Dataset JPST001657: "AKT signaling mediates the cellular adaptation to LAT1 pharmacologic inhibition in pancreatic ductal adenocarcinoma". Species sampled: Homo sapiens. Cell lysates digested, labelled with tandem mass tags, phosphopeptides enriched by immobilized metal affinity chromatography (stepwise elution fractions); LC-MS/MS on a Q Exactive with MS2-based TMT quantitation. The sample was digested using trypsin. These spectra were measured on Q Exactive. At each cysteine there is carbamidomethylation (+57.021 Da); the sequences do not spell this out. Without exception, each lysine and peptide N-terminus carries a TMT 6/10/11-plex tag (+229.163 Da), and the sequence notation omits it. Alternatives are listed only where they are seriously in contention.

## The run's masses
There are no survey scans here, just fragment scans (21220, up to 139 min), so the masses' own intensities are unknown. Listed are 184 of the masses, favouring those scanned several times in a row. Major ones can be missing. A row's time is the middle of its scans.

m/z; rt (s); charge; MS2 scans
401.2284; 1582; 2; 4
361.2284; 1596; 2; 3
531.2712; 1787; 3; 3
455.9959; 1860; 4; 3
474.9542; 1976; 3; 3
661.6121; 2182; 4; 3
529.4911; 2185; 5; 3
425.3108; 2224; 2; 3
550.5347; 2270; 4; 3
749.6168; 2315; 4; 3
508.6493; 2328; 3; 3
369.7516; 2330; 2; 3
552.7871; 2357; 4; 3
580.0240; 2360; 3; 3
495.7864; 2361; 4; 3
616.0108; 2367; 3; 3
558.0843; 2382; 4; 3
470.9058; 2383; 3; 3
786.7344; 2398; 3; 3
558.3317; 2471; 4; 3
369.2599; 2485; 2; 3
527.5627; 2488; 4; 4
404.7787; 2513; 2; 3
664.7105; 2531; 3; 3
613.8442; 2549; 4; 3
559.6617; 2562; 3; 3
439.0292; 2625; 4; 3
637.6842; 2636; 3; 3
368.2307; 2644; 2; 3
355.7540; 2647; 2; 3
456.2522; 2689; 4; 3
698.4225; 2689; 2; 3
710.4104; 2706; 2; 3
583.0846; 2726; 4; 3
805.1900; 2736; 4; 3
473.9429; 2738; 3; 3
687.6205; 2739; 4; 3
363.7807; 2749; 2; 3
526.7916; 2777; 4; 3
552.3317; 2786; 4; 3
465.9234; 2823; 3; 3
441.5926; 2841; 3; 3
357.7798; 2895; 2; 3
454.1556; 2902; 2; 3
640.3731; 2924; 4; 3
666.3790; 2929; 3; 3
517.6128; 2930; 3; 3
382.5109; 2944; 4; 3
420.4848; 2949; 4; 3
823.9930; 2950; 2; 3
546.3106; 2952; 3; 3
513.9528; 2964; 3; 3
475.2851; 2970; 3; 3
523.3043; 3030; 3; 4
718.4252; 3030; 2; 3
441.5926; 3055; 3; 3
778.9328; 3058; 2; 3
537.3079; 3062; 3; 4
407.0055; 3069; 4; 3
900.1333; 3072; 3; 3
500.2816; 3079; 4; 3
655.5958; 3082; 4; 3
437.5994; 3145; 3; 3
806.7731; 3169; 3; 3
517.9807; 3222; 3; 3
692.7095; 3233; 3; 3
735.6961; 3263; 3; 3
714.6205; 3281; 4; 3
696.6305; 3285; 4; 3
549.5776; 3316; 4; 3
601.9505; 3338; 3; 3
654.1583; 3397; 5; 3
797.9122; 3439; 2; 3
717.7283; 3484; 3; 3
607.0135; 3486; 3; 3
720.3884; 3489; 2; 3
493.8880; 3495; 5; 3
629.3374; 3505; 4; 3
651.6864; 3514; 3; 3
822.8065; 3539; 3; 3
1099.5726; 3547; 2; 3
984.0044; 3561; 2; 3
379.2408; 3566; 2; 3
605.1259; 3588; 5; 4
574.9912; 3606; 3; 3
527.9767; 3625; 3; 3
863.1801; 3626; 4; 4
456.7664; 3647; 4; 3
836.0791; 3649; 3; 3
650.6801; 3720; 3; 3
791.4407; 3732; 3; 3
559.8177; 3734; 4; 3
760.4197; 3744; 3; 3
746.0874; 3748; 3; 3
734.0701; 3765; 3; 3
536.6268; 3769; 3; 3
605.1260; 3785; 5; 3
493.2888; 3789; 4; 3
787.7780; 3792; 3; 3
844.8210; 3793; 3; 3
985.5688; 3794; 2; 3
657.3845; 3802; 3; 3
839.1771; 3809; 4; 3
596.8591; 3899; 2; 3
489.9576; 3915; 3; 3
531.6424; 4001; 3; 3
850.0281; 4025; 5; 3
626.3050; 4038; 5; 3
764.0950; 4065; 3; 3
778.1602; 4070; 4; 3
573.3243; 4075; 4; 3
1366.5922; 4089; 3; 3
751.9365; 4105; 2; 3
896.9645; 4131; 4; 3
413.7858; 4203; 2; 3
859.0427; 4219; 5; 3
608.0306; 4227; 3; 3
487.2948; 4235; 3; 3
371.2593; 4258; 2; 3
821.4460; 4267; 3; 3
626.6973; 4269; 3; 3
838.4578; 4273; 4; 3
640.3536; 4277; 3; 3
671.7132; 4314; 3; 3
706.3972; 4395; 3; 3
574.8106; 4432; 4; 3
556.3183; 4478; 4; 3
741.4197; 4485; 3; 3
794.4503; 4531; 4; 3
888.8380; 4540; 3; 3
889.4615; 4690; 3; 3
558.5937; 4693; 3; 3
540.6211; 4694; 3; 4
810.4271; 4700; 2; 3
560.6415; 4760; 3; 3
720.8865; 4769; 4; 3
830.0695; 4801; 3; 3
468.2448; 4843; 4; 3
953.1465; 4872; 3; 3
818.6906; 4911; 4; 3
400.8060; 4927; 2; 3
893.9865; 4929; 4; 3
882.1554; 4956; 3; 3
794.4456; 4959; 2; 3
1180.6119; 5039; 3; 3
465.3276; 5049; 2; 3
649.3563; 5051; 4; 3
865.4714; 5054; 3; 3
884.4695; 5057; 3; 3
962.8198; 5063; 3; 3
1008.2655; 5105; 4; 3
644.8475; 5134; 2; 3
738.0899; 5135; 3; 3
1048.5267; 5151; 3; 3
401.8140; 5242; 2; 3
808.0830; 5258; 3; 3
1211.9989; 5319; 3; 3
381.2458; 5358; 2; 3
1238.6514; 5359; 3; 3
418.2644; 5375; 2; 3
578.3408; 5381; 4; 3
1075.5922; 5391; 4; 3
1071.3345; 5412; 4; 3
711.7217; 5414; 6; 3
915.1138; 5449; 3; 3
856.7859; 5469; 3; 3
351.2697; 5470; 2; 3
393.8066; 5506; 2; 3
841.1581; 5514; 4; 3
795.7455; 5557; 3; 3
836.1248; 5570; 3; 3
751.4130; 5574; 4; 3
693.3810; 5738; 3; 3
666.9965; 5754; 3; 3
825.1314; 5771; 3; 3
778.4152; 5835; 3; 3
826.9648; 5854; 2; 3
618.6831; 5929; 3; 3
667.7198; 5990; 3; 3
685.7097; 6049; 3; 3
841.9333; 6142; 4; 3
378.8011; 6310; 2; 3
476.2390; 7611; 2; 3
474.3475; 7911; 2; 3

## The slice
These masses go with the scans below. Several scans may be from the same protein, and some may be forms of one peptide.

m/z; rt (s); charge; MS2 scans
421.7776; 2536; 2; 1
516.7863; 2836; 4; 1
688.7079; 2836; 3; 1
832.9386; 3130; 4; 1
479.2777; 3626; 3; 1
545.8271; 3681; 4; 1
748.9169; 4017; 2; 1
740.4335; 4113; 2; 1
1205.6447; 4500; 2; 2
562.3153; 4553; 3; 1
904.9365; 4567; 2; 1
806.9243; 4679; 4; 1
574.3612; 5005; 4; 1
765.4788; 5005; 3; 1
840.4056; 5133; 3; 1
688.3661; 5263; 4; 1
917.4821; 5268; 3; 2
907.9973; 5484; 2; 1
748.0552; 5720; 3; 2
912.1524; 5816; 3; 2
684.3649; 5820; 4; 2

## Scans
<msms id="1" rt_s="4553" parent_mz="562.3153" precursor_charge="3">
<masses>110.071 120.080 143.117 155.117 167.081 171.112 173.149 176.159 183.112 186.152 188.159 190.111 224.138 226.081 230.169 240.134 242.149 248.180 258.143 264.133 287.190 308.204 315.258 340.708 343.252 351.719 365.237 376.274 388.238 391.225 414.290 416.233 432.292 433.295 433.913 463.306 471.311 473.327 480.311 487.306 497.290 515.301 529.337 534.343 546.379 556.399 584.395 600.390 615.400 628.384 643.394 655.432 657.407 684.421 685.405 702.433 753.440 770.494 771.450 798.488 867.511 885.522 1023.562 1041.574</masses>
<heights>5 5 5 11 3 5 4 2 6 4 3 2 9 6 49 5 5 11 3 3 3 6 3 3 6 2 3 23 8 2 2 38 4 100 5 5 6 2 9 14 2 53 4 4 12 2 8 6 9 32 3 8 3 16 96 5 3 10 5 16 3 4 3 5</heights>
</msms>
Candidates, best first:
#1 GEVLGLSSS[Phospho]LGK (90%)
#2 GEVLGLSS[Phospho]SLGK (10%)
The site of the modification is ambiguous.
Source protein: BLOC-3 complex member HPS4 (HPS4, Q9NQG7)
Ion assignments (best match): {"y1": 376.274, "y2": 433.295, "y3": 546.379, "b1": 287.190, "b2": 416.233, "b3": 515.301, "b4": 628.384, "b5": 685.405, "b6": 798.488, "b7": 885.522, "y4-H3PO4": 615.400, "y4-H3PO4++": 308.204, "y5-H3PO4": 702.433, "y5-H3PO4++": 351.719, "b3-H2O": 497.290, "b7-H2O": 867.511, "b9-H3PO4": 1041.574, "a2": 388.238, "a3": 487.306, "a4": 600.390, "a5": 657.407, "a6": 770.494, "int. LG-CO": 143.117, "int. LG": 171.112, "int. GLS-H2O": 240.134, "int. GLS": 258.143, "intact tag": 230.169}

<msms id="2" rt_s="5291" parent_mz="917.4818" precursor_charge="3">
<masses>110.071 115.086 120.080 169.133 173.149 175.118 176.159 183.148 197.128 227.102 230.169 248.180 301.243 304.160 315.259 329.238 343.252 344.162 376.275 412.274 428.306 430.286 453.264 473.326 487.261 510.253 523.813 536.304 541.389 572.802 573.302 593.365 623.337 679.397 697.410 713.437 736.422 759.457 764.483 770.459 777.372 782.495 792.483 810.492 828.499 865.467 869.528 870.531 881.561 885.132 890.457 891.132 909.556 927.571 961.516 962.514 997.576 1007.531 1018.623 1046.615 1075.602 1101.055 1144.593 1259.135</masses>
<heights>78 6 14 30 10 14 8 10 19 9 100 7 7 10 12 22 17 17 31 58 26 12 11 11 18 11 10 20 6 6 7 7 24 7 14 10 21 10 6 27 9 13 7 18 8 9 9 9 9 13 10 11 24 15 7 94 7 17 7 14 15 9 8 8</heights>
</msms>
Candidates, best first:
#1 LS[Phospho]PTSLVHPVM[Oxidation]STLPELSCK (90%)
#2 LSPT[Phospho]SLVHPVM[Oxidation]STLPELSCK (5%)
The site of the modification is ambiguous.
Source protein: LIM domain-containing protein 1 (LIMD1, Q9UGP4)
Ion assignments (best match): {"y1": 376.275, "y2": 536.304, "y3": 623.337, "y4": 736.422, "y5": 865.467, "y6": 962.514, "y7": 1075.602, "b1": 343.252, "b2": 510.253, "b7": 1007.531, "b8": 1144.593, "b8++": 572.802, "b2-H3PO4": 412.274, "b5-H3PO4": 697.410, "b5-H2O": 777.372, "b6-H3PO4": 810.492, "b6-H2O": 890.457, "b7-H3PO4": 909.556, "b8-H3PO4": 1046.615, "b8-H3PO4++": 523.813, "a1": 315.259, "int. PV-CO": 169.133, "int. PV": 197.128, "int. PE": 227.102, "int. PVM[Oxidation]": 344.162, "immonium H": 110.071, "intact tag": 230.169, "b8++ iso1": 573.302}

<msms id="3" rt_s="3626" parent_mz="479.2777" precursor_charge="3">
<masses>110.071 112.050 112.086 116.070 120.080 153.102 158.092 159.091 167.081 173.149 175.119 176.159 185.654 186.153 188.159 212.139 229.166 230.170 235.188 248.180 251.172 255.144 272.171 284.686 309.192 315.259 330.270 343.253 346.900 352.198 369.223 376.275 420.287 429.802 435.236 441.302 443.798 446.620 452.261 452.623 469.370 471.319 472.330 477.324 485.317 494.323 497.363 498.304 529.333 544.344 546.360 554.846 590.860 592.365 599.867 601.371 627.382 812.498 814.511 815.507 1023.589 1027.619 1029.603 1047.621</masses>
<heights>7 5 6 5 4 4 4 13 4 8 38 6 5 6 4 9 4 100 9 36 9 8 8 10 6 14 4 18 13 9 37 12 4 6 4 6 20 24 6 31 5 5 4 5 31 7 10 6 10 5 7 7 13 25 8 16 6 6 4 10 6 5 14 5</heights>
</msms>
Candidates, best first:
#1 LWKT[Phospho]PPR (90%)
Source protein: Ankyrin repeat and LEM domain-containing protein 2 (ANKLE2, Q86XL3)
Ion assignments: {"y1": 175.119, "y2": 272.171, "y3": 369.223, "b1": 343.253, "b2": 529.333, "b3++": 443.798, "y1-NH3": 158.092, "y2-NH3": 255.144, "y3-NH3": 352.198, "y4-H3PO4": 452.261, "y6-H3PO4++": 498.304, "b4-H3PO4++": 485.317, "a1": 315.259, "precursor-H3PO4+++": 446.620, "immonium R-NH3": 112.086, "immonium W": 159.091, "intact tag": 230.170}

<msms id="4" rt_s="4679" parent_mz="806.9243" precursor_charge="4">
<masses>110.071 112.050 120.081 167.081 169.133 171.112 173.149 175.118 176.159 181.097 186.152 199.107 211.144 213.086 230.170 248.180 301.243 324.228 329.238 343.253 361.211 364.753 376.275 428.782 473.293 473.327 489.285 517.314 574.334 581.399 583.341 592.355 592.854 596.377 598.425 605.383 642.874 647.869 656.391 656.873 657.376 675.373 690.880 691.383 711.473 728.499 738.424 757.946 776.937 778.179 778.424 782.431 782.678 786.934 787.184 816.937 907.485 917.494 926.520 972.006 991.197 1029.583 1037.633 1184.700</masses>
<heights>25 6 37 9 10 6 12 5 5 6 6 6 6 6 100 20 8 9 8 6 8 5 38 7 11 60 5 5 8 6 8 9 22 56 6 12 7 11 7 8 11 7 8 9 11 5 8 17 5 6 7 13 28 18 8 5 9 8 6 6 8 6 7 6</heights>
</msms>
Candidates, best first:
#1 VLRPPGGGSNFS[Phospho]LGFDEPTEQPVRK with an M+2 precursor (60%)
#2 VLRPPGGGS[Phospho]NFSLGFDEPTEQPVRK with an M+2 precursor (20%)
#3 VLRPPGGGSN[Deamidated]FS[Phospho]LGFDEPTEQPVRK with an M+1 precursor (5%)
#4 anything else (15%)
Source protein: Jupiter microtubule associated homolog 1 (JPT1, Q9UK76)
Ion assignments (best match): {"y1": 376.275, "y4": 728.499, "y4++": 364.753, "y5++": 428.782, "y8++": 592.355, "y9++": 656.873, "b1": 329.238, "b3": 598.425, "y4-NH3": 711.473, "y8-H2O++": 583.341, "y14-H3PO4++": 907.485, "b3-NH3": 581.399, "b8-H2O++": 473.293, "b10-NH3++": 574.334, "b11-NH3++": 647.869, "b12-H3PO4++": 690.880, "a1": 301.243, "immonium F": 120.081, "intact tag": 230.170, "y8++ iso1": 592.854, "y9++ iso1": 657.376, "b12-H3PO4++ iso1": 691.383}

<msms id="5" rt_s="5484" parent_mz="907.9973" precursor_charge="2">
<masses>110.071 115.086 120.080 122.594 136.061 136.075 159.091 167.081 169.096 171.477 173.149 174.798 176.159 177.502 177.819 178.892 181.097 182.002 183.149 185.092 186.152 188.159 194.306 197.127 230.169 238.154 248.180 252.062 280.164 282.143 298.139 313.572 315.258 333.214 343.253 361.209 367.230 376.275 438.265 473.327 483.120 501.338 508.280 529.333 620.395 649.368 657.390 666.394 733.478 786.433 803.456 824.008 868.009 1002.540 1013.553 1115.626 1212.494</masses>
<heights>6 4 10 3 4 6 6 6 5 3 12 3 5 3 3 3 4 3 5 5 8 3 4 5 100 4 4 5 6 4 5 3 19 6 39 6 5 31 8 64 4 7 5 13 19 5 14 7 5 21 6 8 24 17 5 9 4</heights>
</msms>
Candidates, best first: not identified

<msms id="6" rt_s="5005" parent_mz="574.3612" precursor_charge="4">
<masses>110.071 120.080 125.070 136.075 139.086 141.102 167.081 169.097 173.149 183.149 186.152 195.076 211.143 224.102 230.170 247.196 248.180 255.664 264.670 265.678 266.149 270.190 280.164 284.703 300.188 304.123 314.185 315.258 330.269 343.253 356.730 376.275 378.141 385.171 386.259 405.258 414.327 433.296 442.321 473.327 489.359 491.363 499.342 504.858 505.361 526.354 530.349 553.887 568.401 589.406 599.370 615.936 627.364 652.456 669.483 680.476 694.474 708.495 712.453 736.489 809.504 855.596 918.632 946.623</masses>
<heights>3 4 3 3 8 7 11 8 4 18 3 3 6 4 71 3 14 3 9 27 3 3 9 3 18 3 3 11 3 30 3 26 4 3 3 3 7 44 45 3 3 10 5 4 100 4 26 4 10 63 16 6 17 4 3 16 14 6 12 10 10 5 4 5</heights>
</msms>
Candidates, best first:
#1 LVPIKPAPLPLS[Phospho]PGK (99%)
Source protein: Transcription factor Sp2 (SP2, Q02086)
Ion assignments: {"y1": 376.275, "y2": 433.296, "y3": 530.349, "y3++": 265.678, "b1": 343.253, "b2": 442.321, "b4": 652.456, "b5++": 505.361, "b6++": 553.887, "b7++": 589.406, "b9++": 694.474, "y4-H3PO4": 599.370, "y4-H3PO4++": 300.188, "y5-H3PO4": 712.453, "y5-H3PO4++": 356.730, "y6-H3PO4": 809.504, "y6-H3PO4++": 405.258, "a1": 315.258, "a2": 414.327, "int. PA-CO": 141.102, "int. PA": 169.097, "int. PI-CO": 183.149, "int. PI": 211.143, "int. PAP": 266.149, "int. PLS[Phospho]": 378.141, "int. KPA": 526.354, "int. PIK": 568.401, "int. PIKPA": 736.489, "intact tag": 230.170}

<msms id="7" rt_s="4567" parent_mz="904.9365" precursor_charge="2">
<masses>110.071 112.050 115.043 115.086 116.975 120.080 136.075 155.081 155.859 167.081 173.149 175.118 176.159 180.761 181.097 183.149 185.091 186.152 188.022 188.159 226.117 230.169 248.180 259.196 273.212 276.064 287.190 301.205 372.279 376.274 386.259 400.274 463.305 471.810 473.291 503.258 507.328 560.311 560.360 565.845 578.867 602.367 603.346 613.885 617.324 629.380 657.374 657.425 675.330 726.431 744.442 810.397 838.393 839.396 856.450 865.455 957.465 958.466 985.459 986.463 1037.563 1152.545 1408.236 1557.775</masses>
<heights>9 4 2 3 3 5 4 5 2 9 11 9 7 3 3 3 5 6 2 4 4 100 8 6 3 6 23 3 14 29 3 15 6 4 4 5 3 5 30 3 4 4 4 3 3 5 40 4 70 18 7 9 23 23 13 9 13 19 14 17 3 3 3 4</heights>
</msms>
Candidates, best first:
#1 GICDYFPS[Phospho]PSK (99%)
Source protein: Ankyrin repeat and LEM domain-containing protein 2 (ANKLE2, Q86XL3)
Ion assignments: {"y1": 376.274, "y2": 463.305, "y3": 560.360, "b1": 287.190, "b2": 400.274, "b4": 675.330, "b5": 838.393, "b6": 985.459, "y4-H3PO4": 629.380, "y5-H3PO4": 726.431, "a1": 259.196, "a2": 372.279, "a5": 810.397, "a6": 957.465, "immonium F": 120.080, "immonium Y": 136.075, "intact tag": 230.169, "b5 iso1": 839.396}

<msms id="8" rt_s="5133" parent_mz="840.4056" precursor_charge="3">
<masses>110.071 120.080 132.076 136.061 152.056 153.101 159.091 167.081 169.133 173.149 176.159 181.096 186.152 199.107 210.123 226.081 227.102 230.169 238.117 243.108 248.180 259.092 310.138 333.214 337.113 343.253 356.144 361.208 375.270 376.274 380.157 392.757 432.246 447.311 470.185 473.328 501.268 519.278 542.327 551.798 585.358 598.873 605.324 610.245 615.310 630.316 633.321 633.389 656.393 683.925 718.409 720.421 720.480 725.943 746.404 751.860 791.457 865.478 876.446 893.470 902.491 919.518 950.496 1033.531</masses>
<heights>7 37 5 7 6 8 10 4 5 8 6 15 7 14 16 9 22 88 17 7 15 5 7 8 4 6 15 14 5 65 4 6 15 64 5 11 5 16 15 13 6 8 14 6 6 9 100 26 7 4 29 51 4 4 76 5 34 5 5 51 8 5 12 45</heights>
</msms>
Candidates, best first:
#1 MASNIFGT[Phospho]PEENQASWAK (99%)
Source protein: Jupiter microtubule associated homolog 1 (JPT1, Q9UK76)
Ion assignments: {"y1": 376.274, "y2": 447.311, "y3": 633.389, "y4": 720.421, "y5": 791.457, "y6": 919.518, "b1": 361.208, "b2": 432.246, "b3": 519.278, "b4": 633.321, "b5": 746.404, "b6": 893.470, "b7": 950.496, "y6-NH3": 902.491, "b3-H2O": 501.268, "b4-H2O": 615.310, "b6-NH3": 876.446, "b8-H3PO4": 1033.531, "a1": 333.214, "a4": 605.324, "a5": 718.409, "a6": 865.478, "int. PE-CO": 199.107, "int. PE": 227.102, "int. NQ": 243.108, "int. EE": 259.092, "int. PEE": 356.144, "int. PEEN": 470.185, "immonium F": 120.080, "immonium W": 159.091, "intact tag": 230.169}

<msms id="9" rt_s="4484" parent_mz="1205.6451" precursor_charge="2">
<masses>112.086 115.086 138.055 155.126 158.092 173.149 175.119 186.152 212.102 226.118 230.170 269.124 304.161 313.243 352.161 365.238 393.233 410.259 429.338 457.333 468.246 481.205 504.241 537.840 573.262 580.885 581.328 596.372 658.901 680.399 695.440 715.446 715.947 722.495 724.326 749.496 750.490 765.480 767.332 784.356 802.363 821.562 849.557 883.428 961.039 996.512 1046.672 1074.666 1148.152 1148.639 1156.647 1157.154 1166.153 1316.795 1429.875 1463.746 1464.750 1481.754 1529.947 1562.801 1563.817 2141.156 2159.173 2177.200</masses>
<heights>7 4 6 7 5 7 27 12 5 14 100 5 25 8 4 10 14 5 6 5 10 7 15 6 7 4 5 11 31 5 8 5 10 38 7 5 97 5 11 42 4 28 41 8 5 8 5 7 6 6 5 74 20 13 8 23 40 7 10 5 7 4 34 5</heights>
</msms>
Candidates, best first:
#1 YKVPQLEIVPNS[Phospho]AEER (99%)
Source protein: Alpha-S1-casein (CSN1S1, P02662, Bos taurus), a common contaminant
Ion assignments: {"y1": 175.119, "y2": 304.161, "y4": 504.241, "b1": 393.233, "b2": 750.490, "b3": 849.557, "b5": 1074.666, "b7": 1316.795, "b8": 1429.875, "b8++": 715.446, "y1-NH3": 158.092, "y5-H3PO4": 573.262, "y7-H3PO4": 784.356, "y8-H3PO4": 883.428, "y9-H3PO4": 996.512, "y12-NH3++": 724.326, "y13-H3PO4": 1463.746, "y14-H3PO4": 1562.801, "a1": 365.238, "a2": 722.495, "a3": 821.562, "a5": 1046.672, "precursor-H3PO4++": 1156.647, "int. PN": 212.102, "int. PQ": 226.118, "int. KV-CO": 429.338, "int. KV": 457.333, "int. PQLE": 468.246, "int. PQLEI": 581.328, "int. PQLEIV": 680.399, "immonium R-NH3": 112.086, "intact tag": 230.170, "y13-H3PO4 iso1": 1464.750, "y14-H3PO4 iso1": 1563.817}

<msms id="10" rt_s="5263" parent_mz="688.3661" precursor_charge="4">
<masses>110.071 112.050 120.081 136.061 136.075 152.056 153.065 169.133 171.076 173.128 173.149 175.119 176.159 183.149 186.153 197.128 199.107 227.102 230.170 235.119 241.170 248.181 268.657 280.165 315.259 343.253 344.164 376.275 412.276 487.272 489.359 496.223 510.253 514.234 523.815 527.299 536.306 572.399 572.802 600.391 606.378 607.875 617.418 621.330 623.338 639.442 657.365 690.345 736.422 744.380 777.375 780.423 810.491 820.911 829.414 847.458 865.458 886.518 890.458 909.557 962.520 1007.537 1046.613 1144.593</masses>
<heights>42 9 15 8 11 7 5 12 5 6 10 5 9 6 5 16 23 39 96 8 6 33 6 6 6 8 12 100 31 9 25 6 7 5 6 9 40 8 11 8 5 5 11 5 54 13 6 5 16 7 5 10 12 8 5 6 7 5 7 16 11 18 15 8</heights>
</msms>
The same neutral mass as scan 2, at another charge and at about the same time. Shared peaks include scan 2's b8, b8++, y1, y2, y3, y4, y5 and y6.
Candidates, best first:
#1 LS[Phospho]PTSLVHPVM[Oxidation]STLPELSCK (90%)
Source protein: LIM domain-containing protein 1 (LIMD1, Q9UGP4)
Ion assignments: {"y1": 376.275, "y2": 536.306, "y2++": 268.657, "y3": 623.338, "y4": 736.422, "y5": 865.458, "y6": 962.520, "b1": 343.253, "b2": 510.253, "b7": 1007.537, "b8": 1144.593, "b8++": 572.802, "b9++": 621.330, "b11++": 744.380, "y5-H2O": 847.458, "b2-H3PO4": 412.276, "b4-H2O": 690.345, "b5-H2O": 777.375, "b6-H3PO4": 810.491, "b6-H2O": 890.458, "b7-H3PO4": 909.557, "b8-H3PO4": 1046.613, "b8-H3PO4++": 523.815, "b13-H2O++": 829.414, "a1": 315.259, "int. PV-CO": 169.133, "int. PV": 197.128, "int. PT": 199.107, "int. PE": 227.102, "int. HP": 235.119, "int. PVM[Oxidation]": 344.164, "immonium H": 110.071, "intact tag": 230.170}

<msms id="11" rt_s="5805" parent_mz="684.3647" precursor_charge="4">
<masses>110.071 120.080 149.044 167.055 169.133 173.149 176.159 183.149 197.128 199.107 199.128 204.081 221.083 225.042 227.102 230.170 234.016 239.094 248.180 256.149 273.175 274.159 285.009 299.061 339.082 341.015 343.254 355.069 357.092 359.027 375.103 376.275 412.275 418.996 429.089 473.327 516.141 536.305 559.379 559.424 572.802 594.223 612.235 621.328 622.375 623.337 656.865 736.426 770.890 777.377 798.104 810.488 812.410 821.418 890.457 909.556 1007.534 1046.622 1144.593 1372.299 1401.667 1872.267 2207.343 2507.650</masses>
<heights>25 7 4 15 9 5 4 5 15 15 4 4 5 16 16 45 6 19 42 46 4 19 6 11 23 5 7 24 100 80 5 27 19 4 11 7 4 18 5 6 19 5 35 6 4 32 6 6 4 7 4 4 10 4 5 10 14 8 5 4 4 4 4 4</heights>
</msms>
Compared with scan 2, the neutral mass is about 15.99 Da lighter. Recurring here: scan 2's b1, b7, b8, b8++, y1, y2, y3 and y4.
Candidates, best first:
#1 LS[Phospho]PTSLVHPVMSTLPELSCK (95%)
Source protein: LIM domain-containing protein 1 (LIMD1, Q9UGP4)
Ion assignments: {"y1": 376.275, "y2": 536.305, "y3": 623.337, "y4": 736.426, "b1": 343.254, "b7": 1007.534, "b8": 1144.593, "b8++": 572.802, "b9++": 621.328, "b2-H3PO4": 412.275, "b5-H2O": 777.377, "b6-H3PO4": 810.488, "b6-H2O": 890.457, "b7-H3PO4": 909.556, "b8-H3PO4": 1046.622, "b12-H2O++": 770.890, "b13-H2O++": 821.418, "immonium H": 110.071, "intact tag": 230.170}

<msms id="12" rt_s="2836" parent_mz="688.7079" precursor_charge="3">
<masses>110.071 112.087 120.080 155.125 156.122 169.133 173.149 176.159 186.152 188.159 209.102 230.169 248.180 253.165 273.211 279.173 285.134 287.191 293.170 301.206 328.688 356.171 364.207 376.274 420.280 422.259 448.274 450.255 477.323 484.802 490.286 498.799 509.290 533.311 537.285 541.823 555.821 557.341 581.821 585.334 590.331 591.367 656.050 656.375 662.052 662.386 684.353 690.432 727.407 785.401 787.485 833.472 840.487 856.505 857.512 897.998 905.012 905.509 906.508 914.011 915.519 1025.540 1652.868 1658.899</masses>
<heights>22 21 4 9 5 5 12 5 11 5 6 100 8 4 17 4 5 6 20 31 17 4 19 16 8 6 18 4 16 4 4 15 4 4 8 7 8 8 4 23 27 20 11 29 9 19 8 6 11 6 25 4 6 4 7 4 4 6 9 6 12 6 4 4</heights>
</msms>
Candidates, best first:
#1 AFHAALRNS[Phospho]PVNTK (99%)
Source protein: Actin-related protein 2/3 complex subunit 5-like protein (ARPC5L, Q9BPX5)
Ion assignments: {"y1": 376.274, "y2": 477.323, "y3": 591.367, "y4": 690.432, "y5": 787.485, "b1": 301.206, "b2": 448.274, "b3": 585.334, "b3++": 293.170, "b4": 656.375, "b4++": 328.688, "b5": 727.407, "b5++": 364.207, "b6": 840.487, "b7++": 498.799, "b8++": 555.821, "y6-H3PO4": 856.505, "y13-H3PO4++": 833.472, "b7-NH3++": 490.286, "b9-H3PO4++": 590.331, "b12-H2O++": 785.401, "a1": 273.211, "a2": 420.280, "a3": 557.341, "precursor-H3PO4+++": 656.050, "int. HA": 209.102, "int. FH": 285.134, "int. FHA": 356.171, "immonium H": 110.071, "immonium R-NH3": 112.087, "immonium F": 120.080, "intact tag": 230.169}

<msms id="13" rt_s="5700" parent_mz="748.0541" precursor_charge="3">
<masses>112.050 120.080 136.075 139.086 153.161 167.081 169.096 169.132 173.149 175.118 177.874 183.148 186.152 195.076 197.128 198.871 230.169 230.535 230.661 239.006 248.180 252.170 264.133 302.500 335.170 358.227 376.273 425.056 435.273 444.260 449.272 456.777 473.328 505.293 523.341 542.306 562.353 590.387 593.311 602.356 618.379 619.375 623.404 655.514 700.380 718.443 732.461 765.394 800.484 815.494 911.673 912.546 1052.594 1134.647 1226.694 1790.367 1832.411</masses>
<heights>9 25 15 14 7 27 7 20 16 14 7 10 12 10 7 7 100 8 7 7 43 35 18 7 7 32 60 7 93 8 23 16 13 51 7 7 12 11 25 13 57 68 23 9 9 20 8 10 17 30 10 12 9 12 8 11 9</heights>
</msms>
Candidates, best first:
#1 QFLIS[Phospho]PPAS[Phospho]PPVGWK (99%)
Source protein: Calcipressin-1 (RCAN1, P53805) (or a close relative)
Ion assignments: {"y1": 376.273, "y2": 562.353, "y3": 619.375, "y4": 718.443, "y5": 815.494, "y6": 912.546, "y6++": 456.777, "b1": 358.227, "b2": 505.293, "b3": 618.379, "b5-H3PO4": 800.484, "a3": 590.387, "immonium F": 120.080, "intact tag": 230.169}

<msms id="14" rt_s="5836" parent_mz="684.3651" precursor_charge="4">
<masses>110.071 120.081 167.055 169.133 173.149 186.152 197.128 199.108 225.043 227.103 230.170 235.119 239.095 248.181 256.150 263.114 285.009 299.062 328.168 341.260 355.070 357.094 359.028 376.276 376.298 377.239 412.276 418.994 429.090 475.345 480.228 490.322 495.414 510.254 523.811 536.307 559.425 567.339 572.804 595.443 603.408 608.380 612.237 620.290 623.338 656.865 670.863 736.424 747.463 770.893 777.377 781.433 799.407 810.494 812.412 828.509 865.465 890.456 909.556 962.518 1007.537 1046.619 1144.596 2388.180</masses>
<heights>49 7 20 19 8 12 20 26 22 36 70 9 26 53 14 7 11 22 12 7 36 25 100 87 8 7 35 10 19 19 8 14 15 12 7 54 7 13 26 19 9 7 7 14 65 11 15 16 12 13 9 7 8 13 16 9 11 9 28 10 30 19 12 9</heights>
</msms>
The same precursor as scan 11. The peaks in common include that scan's b7, b8, b8++, y1, y2, y3 and y4.
Candidates, best first:
#1 LS[Phospho]PTSLVHPVMSTLPELSCK (99%)
Source protein: LIM domain-containing protein 1 (LIMD1, Q9UGP4)
Ion assignments: {"y1": 376.276, "y2": 536.307, "y3": 623.338, "y4": 736.424, "y5": 865.465, "y6": 962.518, "b2": 510.254, "b7": 1007.537, "b8": 1144.596, "b8++": 572.804, "b10++": 670.863, "b2-H3PO4": 412.276, "b5-H2O": 777.377, "b6-H3PO4": 810.494, "b6-H2O": 890.456, "b7-H3PO4": 909.556, "b8-H3PO4": 1046.619, "b8-H3PO4++": 523.811, "b12-H2O++": 770.893, "b13-H3PO4++": 781.433, "int. PVM": 328.168, "immonium H": 110.071, "intact tag": 230.170}

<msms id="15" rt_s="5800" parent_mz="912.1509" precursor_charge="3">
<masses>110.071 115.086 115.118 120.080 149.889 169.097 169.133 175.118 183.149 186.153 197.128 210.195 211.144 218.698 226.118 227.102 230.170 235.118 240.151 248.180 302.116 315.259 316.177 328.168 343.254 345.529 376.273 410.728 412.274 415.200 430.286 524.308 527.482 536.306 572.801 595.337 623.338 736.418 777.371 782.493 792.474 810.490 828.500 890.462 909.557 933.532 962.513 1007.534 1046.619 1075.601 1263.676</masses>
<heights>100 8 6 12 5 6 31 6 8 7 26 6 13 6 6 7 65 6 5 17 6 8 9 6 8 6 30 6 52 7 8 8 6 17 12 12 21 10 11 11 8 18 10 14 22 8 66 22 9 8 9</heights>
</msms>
The same neutral mass as scan 14, at another charge. Shared peaks include that scan's b7, b8++, y1, y2, y3, y4 and y6.
Candidates, best first:
#1 LS[Phospho]PTSLVHPVMSTLPELSCK (75%)
#2 LSPT[Phospho]SLVHPVMSTLPELSCK (20%)
The site of the modification is ambiguous.
Source protein: LIM domain-containing protein 1 (LIMD1, Q9UGP4)
Ion assignments (best match): {"y1": 376.273, "y2": 536.306, "y3": 623.338, "y4": 736.418, "y6": 962.513, "y7": 1075.601, "y9": 1263.676, "b1": 343.254, "b7": 1007.534, "b8++": 572.801, "b2-H3PO4": 412.274, "b5-H2O": 777.371, "b6-H3PO4": 810.490, "b6-H2O": 890.462, "b7-H3PO4": 909.557, "b8-H3PO4": 1046.619, "a1": 315.259, "int. PV-CO": 169.133, "int. LP-CO": 183.149, "int. PV": 197.128, "int. LP": 211.144, "int. PE": 227.102, "int. HP": 235.118, "int. PVM": 328.168, "int. PVMS": 415.200, "immonium H": 110.071, "intact tag": 230.170}

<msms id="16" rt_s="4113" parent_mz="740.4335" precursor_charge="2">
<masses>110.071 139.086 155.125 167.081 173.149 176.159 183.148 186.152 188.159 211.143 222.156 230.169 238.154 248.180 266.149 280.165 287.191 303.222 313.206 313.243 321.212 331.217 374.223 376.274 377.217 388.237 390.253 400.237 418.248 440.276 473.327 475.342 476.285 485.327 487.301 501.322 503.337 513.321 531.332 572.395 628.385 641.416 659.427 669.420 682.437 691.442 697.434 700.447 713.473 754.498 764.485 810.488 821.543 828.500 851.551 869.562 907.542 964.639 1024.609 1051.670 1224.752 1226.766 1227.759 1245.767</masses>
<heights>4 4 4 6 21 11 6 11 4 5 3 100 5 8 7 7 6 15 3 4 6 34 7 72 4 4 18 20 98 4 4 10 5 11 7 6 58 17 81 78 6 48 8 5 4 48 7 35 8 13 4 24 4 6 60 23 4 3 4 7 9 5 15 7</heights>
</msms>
Candidates, best first:
#1 TSLPLS[Phospho]PVK (99%)
Source protein: Ankyrin repeat and LEM domain-containing protein 2 (ANKLE2, Q86XL3)
Ion assignments: {"y1": 376.274, "y2": 475.342, "y3": 572.395, "b1": 331.217, "b2": 418.248, "b3": 531.332, "b4": 628.385, "y4-H3PO4": 641.416, "y4-H3PO4++": 321.212, "y5-H3PO4": 754.498, "y6-H3PO4": 851.551, "y7-H3PO4": 964.639, "y8-H3PO4": 1051.670, "b2-H2O": 400.237, "b3-H2O": 513.321, "b6-H3PO4": 810.488, "b7-H3PO4": 907.542, "a1": 303.222, "a2": 390.253, "a3": 503.337, "precursor-H3PO4++": 691.442, "int. LP-CO": 183.148, "int. LP": 211.143, "intact tag": 230.169}

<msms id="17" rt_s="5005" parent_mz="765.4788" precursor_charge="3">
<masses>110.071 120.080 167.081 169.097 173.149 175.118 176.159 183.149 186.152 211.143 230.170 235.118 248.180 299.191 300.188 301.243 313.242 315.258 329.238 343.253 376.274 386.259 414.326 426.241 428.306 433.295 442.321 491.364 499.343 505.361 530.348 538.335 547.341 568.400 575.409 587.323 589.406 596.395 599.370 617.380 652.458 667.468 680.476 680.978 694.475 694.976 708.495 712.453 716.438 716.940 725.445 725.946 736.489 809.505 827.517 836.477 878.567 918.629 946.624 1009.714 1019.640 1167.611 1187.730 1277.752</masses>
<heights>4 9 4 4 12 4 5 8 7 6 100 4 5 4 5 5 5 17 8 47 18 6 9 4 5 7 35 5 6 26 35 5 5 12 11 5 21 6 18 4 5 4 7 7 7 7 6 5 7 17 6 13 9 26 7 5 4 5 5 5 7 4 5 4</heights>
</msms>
Same neutral mass as scan 6, at another charge and at about the same time. Recurring here: that scan's b2, b4, b5++, b7++, b9++, y1, y2 and y3.
Candidates, best first:
#1 LVPIKPAPLPLS[Phospho]PGK (99%)
Source protein: Transcription factor Sp2 (SP2, Q02086)
Ion assignments: {"y1": 376.274, "y2": 433.295, "y3": 530.348, "b1": 343.253, "b2": 442.321, "b4": 652.458, "b5": 1009.714, "b5++": 505.361, "b7++": 589.406, "b9++": 694.475, "y4-H3PO4": 599.370, "y4-H3PO4++": 300.188, "y5-H3PO4": 712.453, "y6-H3PO4": 809.505, "y8-H3PO4": 1019.640, "y10-H3PO4": 1187.730, "a1": 315.258, "a2": 414.326, "int. PA": 169.097, "int. PI-CO": 183.149, "int. PI": 211.143, "int. PIK": 568.400, "int. VPIK": 667.468, "int. PIKPA": 736.489, "intact tag": 230.170, "b9++ iso1": 694.976}

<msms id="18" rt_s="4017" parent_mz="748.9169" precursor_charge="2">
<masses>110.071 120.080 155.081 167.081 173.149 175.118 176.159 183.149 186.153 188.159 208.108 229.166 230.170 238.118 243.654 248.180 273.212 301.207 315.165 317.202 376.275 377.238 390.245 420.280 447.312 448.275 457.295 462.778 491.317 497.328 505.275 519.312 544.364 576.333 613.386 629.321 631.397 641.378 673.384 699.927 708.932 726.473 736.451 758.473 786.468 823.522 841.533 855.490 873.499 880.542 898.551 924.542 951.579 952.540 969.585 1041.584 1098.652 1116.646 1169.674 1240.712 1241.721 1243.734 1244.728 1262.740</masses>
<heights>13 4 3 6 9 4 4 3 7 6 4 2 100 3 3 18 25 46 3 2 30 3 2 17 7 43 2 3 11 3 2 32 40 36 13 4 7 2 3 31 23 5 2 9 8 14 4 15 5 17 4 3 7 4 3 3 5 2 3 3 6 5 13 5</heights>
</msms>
Candidates, best first:
#1 AFAGPLS[Phospho]PAK (99%)
Source protein: Ankyrin repeat and LEM domain-containing protein 2 (ANKLE2, Q86XL3)
Ion assignments: {"y1": 376.275, "y2": 447.312, "y3": 544.364, "b1": 301.207, "b2": 448.275, "b3": 519.312, "b4": 576.333, "b5": 673.384, "b6": 786.468, "y4-H3PO4": 613.386, "y5-H3PO4": 726.473, "y6-H3PO4": 823.522, "y7-H3PO4": 880.542, "y8-H3PO4": 951.579, "y9-H3PO4": 1098.652, "b7-H3PO4": 855.490, "b8-H3PO4": 952.540, "a1": 273.212, "a2": 420.280, "a3": 491.317, "a6": 758.473, "precursor-H3PO4++": 699.927, "int. GP": 155.081, "immonium F": 120.080, "intact tag": 230.170}

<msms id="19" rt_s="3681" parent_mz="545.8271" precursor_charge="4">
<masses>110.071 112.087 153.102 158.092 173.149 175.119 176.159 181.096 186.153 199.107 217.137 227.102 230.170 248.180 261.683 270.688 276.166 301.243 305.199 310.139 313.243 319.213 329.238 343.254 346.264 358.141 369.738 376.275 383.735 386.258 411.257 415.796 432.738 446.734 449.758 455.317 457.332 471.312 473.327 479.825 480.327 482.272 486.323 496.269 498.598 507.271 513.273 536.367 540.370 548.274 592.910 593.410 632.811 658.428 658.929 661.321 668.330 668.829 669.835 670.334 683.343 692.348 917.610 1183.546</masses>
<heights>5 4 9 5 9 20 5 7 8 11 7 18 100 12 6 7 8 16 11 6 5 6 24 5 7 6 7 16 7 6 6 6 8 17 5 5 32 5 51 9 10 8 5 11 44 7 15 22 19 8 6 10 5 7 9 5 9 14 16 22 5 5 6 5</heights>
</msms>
Candidates, best first: none found

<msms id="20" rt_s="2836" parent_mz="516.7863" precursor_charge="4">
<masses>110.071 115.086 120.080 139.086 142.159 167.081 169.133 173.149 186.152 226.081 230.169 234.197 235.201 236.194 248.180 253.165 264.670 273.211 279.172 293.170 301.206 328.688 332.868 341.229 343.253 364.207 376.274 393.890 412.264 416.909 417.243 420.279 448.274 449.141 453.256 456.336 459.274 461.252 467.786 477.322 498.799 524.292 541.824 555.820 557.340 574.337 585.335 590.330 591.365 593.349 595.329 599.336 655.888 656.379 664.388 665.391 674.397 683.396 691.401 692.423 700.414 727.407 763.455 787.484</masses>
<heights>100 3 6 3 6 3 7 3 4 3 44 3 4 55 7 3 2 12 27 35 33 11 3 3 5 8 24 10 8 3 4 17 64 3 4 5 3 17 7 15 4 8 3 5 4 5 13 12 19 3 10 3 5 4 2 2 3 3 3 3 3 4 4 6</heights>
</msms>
The same neutral mass as scan 12, in a different charge state and at about the same time. Shared peaks include that scan's b5, b5++, b7++, b8++, y1, y2, y3 and y5.
Candidates, best first:
#1 AFHAALRNS[Phospho]PVNTK (99%)
Source protein: Actin-related protein 2/3 complex subunit 5-like protein (ARPC5L, Q9BPX5)
Ion assignments: {"y1": 376.274, "y2": 477.322, "y3": 591.365, "y5": 787.484, "b1": 301.206, "b2": 448.274, "b3": 585.335, "b3++": 293.170, "b4++": 328.688, "b5": 727.407, "b5++": 364.207, "b7++": 498.799, "b7+++": 332.868, "b8++": 555.820, "y3-NH3": 574.337, "y10-H3PO4++": 655.888, "y11-H3PO4++": 691.401, "b9-H3PO4++": 590.330, "a1": 273.211, "a2": 420.279, "a3": 557.340, "int. ALR": 341.229, "int. AALR": 412.264, "immonium H": 110.071, "immonium F": 120.080, "intact tag": 230.169}

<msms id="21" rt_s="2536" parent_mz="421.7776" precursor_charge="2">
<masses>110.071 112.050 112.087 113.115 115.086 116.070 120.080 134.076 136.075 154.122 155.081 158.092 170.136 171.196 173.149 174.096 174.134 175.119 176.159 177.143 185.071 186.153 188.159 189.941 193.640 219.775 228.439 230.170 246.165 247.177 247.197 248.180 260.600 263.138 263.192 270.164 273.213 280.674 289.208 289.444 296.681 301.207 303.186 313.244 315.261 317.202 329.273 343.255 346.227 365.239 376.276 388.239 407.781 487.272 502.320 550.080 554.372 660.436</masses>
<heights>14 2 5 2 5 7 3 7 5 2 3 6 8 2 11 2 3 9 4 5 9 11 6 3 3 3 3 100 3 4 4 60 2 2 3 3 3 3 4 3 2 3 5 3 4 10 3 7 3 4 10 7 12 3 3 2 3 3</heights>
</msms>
Candidates, best first: unidentified

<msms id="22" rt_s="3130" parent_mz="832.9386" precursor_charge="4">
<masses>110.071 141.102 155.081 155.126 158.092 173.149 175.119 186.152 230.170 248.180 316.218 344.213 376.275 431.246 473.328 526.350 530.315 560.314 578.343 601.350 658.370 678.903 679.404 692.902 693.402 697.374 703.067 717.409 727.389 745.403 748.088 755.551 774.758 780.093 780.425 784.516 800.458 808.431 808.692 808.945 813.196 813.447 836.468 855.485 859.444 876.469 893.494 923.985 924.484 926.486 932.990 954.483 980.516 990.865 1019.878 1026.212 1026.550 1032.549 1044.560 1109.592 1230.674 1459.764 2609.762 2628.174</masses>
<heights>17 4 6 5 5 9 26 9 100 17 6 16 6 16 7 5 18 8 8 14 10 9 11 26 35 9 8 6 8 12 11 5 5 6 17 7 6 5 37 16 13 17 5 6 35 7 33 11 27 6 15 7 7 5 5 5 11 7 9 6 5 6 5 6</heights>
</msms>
Candidates, best first:
#1 NSVAGSNPAKPGLGS[Phospho]PGRYSPVHGSQLR (80%)
#2 NSVAGSNPAKPGLGSPGRYS[Phospho]PVHGSQLR (20%)
The site of the modification is ambiguous.
Source protein: Ankyrin repeat and LEM domain-containing protein 2 (ANKLE2, Q86XL3)
Ion assignments (best match): {"y1": 175.119, "y5": 560.314, "y6": 697.374, "y8": 893.494, "y9": 980.516, "y13++": 727.389, "b1": 344.213, "b2": 431.246, "b3": 530.315, "b4": 601.350, "b5": 658.370, "b6": 745.403, "b7": 859.444, "b10++": 692.902, "y1-NH3": 158.092, "y8-NH3": 876.469, "y18-H3PO4++": 923.985, "a1": 316.218, "a6": 717.409, "int. PAK": 526.350, "immonium H": 110.071, "intact tag": 230.170, "b10++ iso1": 693.402}

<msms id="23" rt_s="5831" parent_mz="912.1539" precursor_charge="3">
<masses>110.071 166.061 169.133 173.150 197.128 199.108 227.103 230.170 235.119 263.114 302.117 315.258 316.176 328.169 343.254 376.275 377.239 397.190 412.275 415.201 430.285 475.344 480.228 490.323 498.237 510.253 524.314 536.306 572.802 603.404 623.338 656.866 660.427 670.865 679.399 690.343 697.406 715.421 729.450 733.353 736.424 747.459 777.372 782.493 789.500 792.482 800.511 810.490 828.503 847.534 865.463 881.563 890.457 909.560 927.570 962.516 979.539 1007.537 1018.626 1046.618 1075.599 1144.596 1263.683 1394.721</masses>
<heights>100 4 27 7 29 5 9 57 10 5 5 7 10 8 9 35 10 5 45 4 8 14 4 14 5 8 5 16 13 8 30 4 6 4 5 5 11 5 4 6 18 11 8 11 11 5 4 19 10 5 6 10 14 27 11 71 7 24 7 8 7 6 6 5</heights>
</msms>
The same neutral mass as scan 14, at another charge and at about the same time. Shared peaks include that scan's b8++, b10++, y1, y2, y3, y4, y5 and y6.
Candidates, best first:
#1 LS[Phospho]PTSLVHPVMSTLPELSCK (90%)
Source protein: LIM domain-containing protein 1 (LIMD1, Q9UGP4)
Ion assignments: {"y1": 376.275, "y2": 536.306, "y3": 623.338, "y4": 736.424, "y5": 865.463, "y6": 962.516, "y7": 1075.599, "y9": 1263.683, "y10": 1394.721, "b1": 343.254, "b2": 510.253, "b7": 1007.537, "b8": 1144.596, "b8++": 572.802, "b10++": 670.865, "b2-H3PO4": 412.275, "b4-H2O": 690.343, "b5-H3PO4": 697.406, "b5-H2O": 777.372, "b6-H3PO4": 810.490, "b6-H2O": 890.457, "b7-H3PO4": 909.560, "b8-H3PO4": 1046.618, "a1": 315.258, "a7": 979.539, "int. PV-CO": 169.133, "int. PV": 197.128, "int. PT": 199.108, "int. PE": 227.103, "int. HP": 235.119, "int. PVM": 328.169, "int. PVMS": 415.201, "immonium H": 110.071, "intact tag": 230.170}

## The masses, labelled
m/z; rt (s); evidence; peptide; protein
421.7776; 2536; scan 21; unlabelled; -
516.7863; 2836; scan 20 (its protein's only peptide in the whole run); AFHAALRNS[Phospho]PVNTK; ARPC5L (rests on one peptide)
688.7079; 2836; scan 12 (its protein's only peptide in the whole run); AFHAALRNS[Phospho]PVNTK; ARPC5L (rests on one peptide)
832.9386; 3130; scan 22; NSVAGSNPAKPGLGS[Phospho]PGRYSPVHGSQLR (site uncertain); ANKLE2
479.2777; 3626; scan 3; LWKT[Phospho]PPR; ANKLE2
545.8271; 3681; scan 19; unlabelled; -
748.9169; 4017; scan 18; AFAGPLS[Phospho]PAK; ANKLE2
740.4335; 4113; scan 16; TSLPLS[Phospho]PVK; ANKLE2
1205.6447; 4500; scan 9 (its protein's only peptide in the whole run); YKVPQLEIVPNS[Phospho]AEER; CSN1S1 of Bos taurus, a contaminant (rests on one peptide)
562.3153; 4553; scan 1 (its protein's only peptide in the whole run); GEVLGLSSS[Phospho]LGK (site uncertain); HPS4 (rests on one peptide)
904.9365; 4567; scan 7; GICDYFPS[Phospho]PSK; ANKLE2
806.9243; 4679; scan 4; VLRPPGGGSNFS[Phospho]LGFDEPTEQPVRK with an M+2 precursor (modification uncertain); JPT1
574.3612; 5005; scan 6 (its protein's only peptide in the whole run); LVPIKPAPLPLS[Phospho]PGK; SP2 (rests on one peptide)
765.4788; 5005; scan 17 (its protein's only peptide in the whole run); LVPIKPAPLPLS[Phospho]PGK; SP2 (rests on one peptide)
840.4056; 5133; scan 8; MASNIFGT[Phospho]PEENQASWAK; JPT1
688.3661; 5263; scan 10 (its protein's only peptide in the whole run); LS[Phospho]PTSLVHPVM[Oxidation]STLPELSCK; LIMD1 (rests on one peptide)
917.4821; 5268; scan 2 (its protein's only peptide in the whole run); LS[Phospho]PTSLVHPVM[Oxidation]STLPELSCK (site uncertain); LIMD1 (rests on one peptide)
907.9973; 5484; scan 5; unlabelled; -
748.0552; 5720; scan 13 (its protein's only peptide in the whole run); QFLIS[Phospho]PPAS[Phospho]PPVGWK; RCAN1 (or a close relative) (rests on one peptide)
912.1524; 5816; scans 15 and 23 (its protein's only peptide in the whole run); LS[Phospho]PTSLVHPVMSTLPELSCK; LIMD1 (rests on one peptide)
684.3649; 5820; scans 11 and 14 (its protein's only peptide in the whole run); LS[Phospho]PTSLVHPVMSTLPELSCK; LIMD1 (rests on one peptide)

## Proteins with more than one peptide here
- Scans 3, 7, 16, 18 and 22: 5 peptides of Ankyrin repeat and LEM domain-containing protein 2 (ANKLE2, Q86XL3). These scans cover residues 252-271, 522-531, 538-544 and 900-927 of its 938 residues.
- Scans 4 and 8: 2 peptides of Jupiter microtubule associated homolog 1 (JPT1, Q9UK76). These scans cover residues 20-44 and 47-64 of its 154 residues.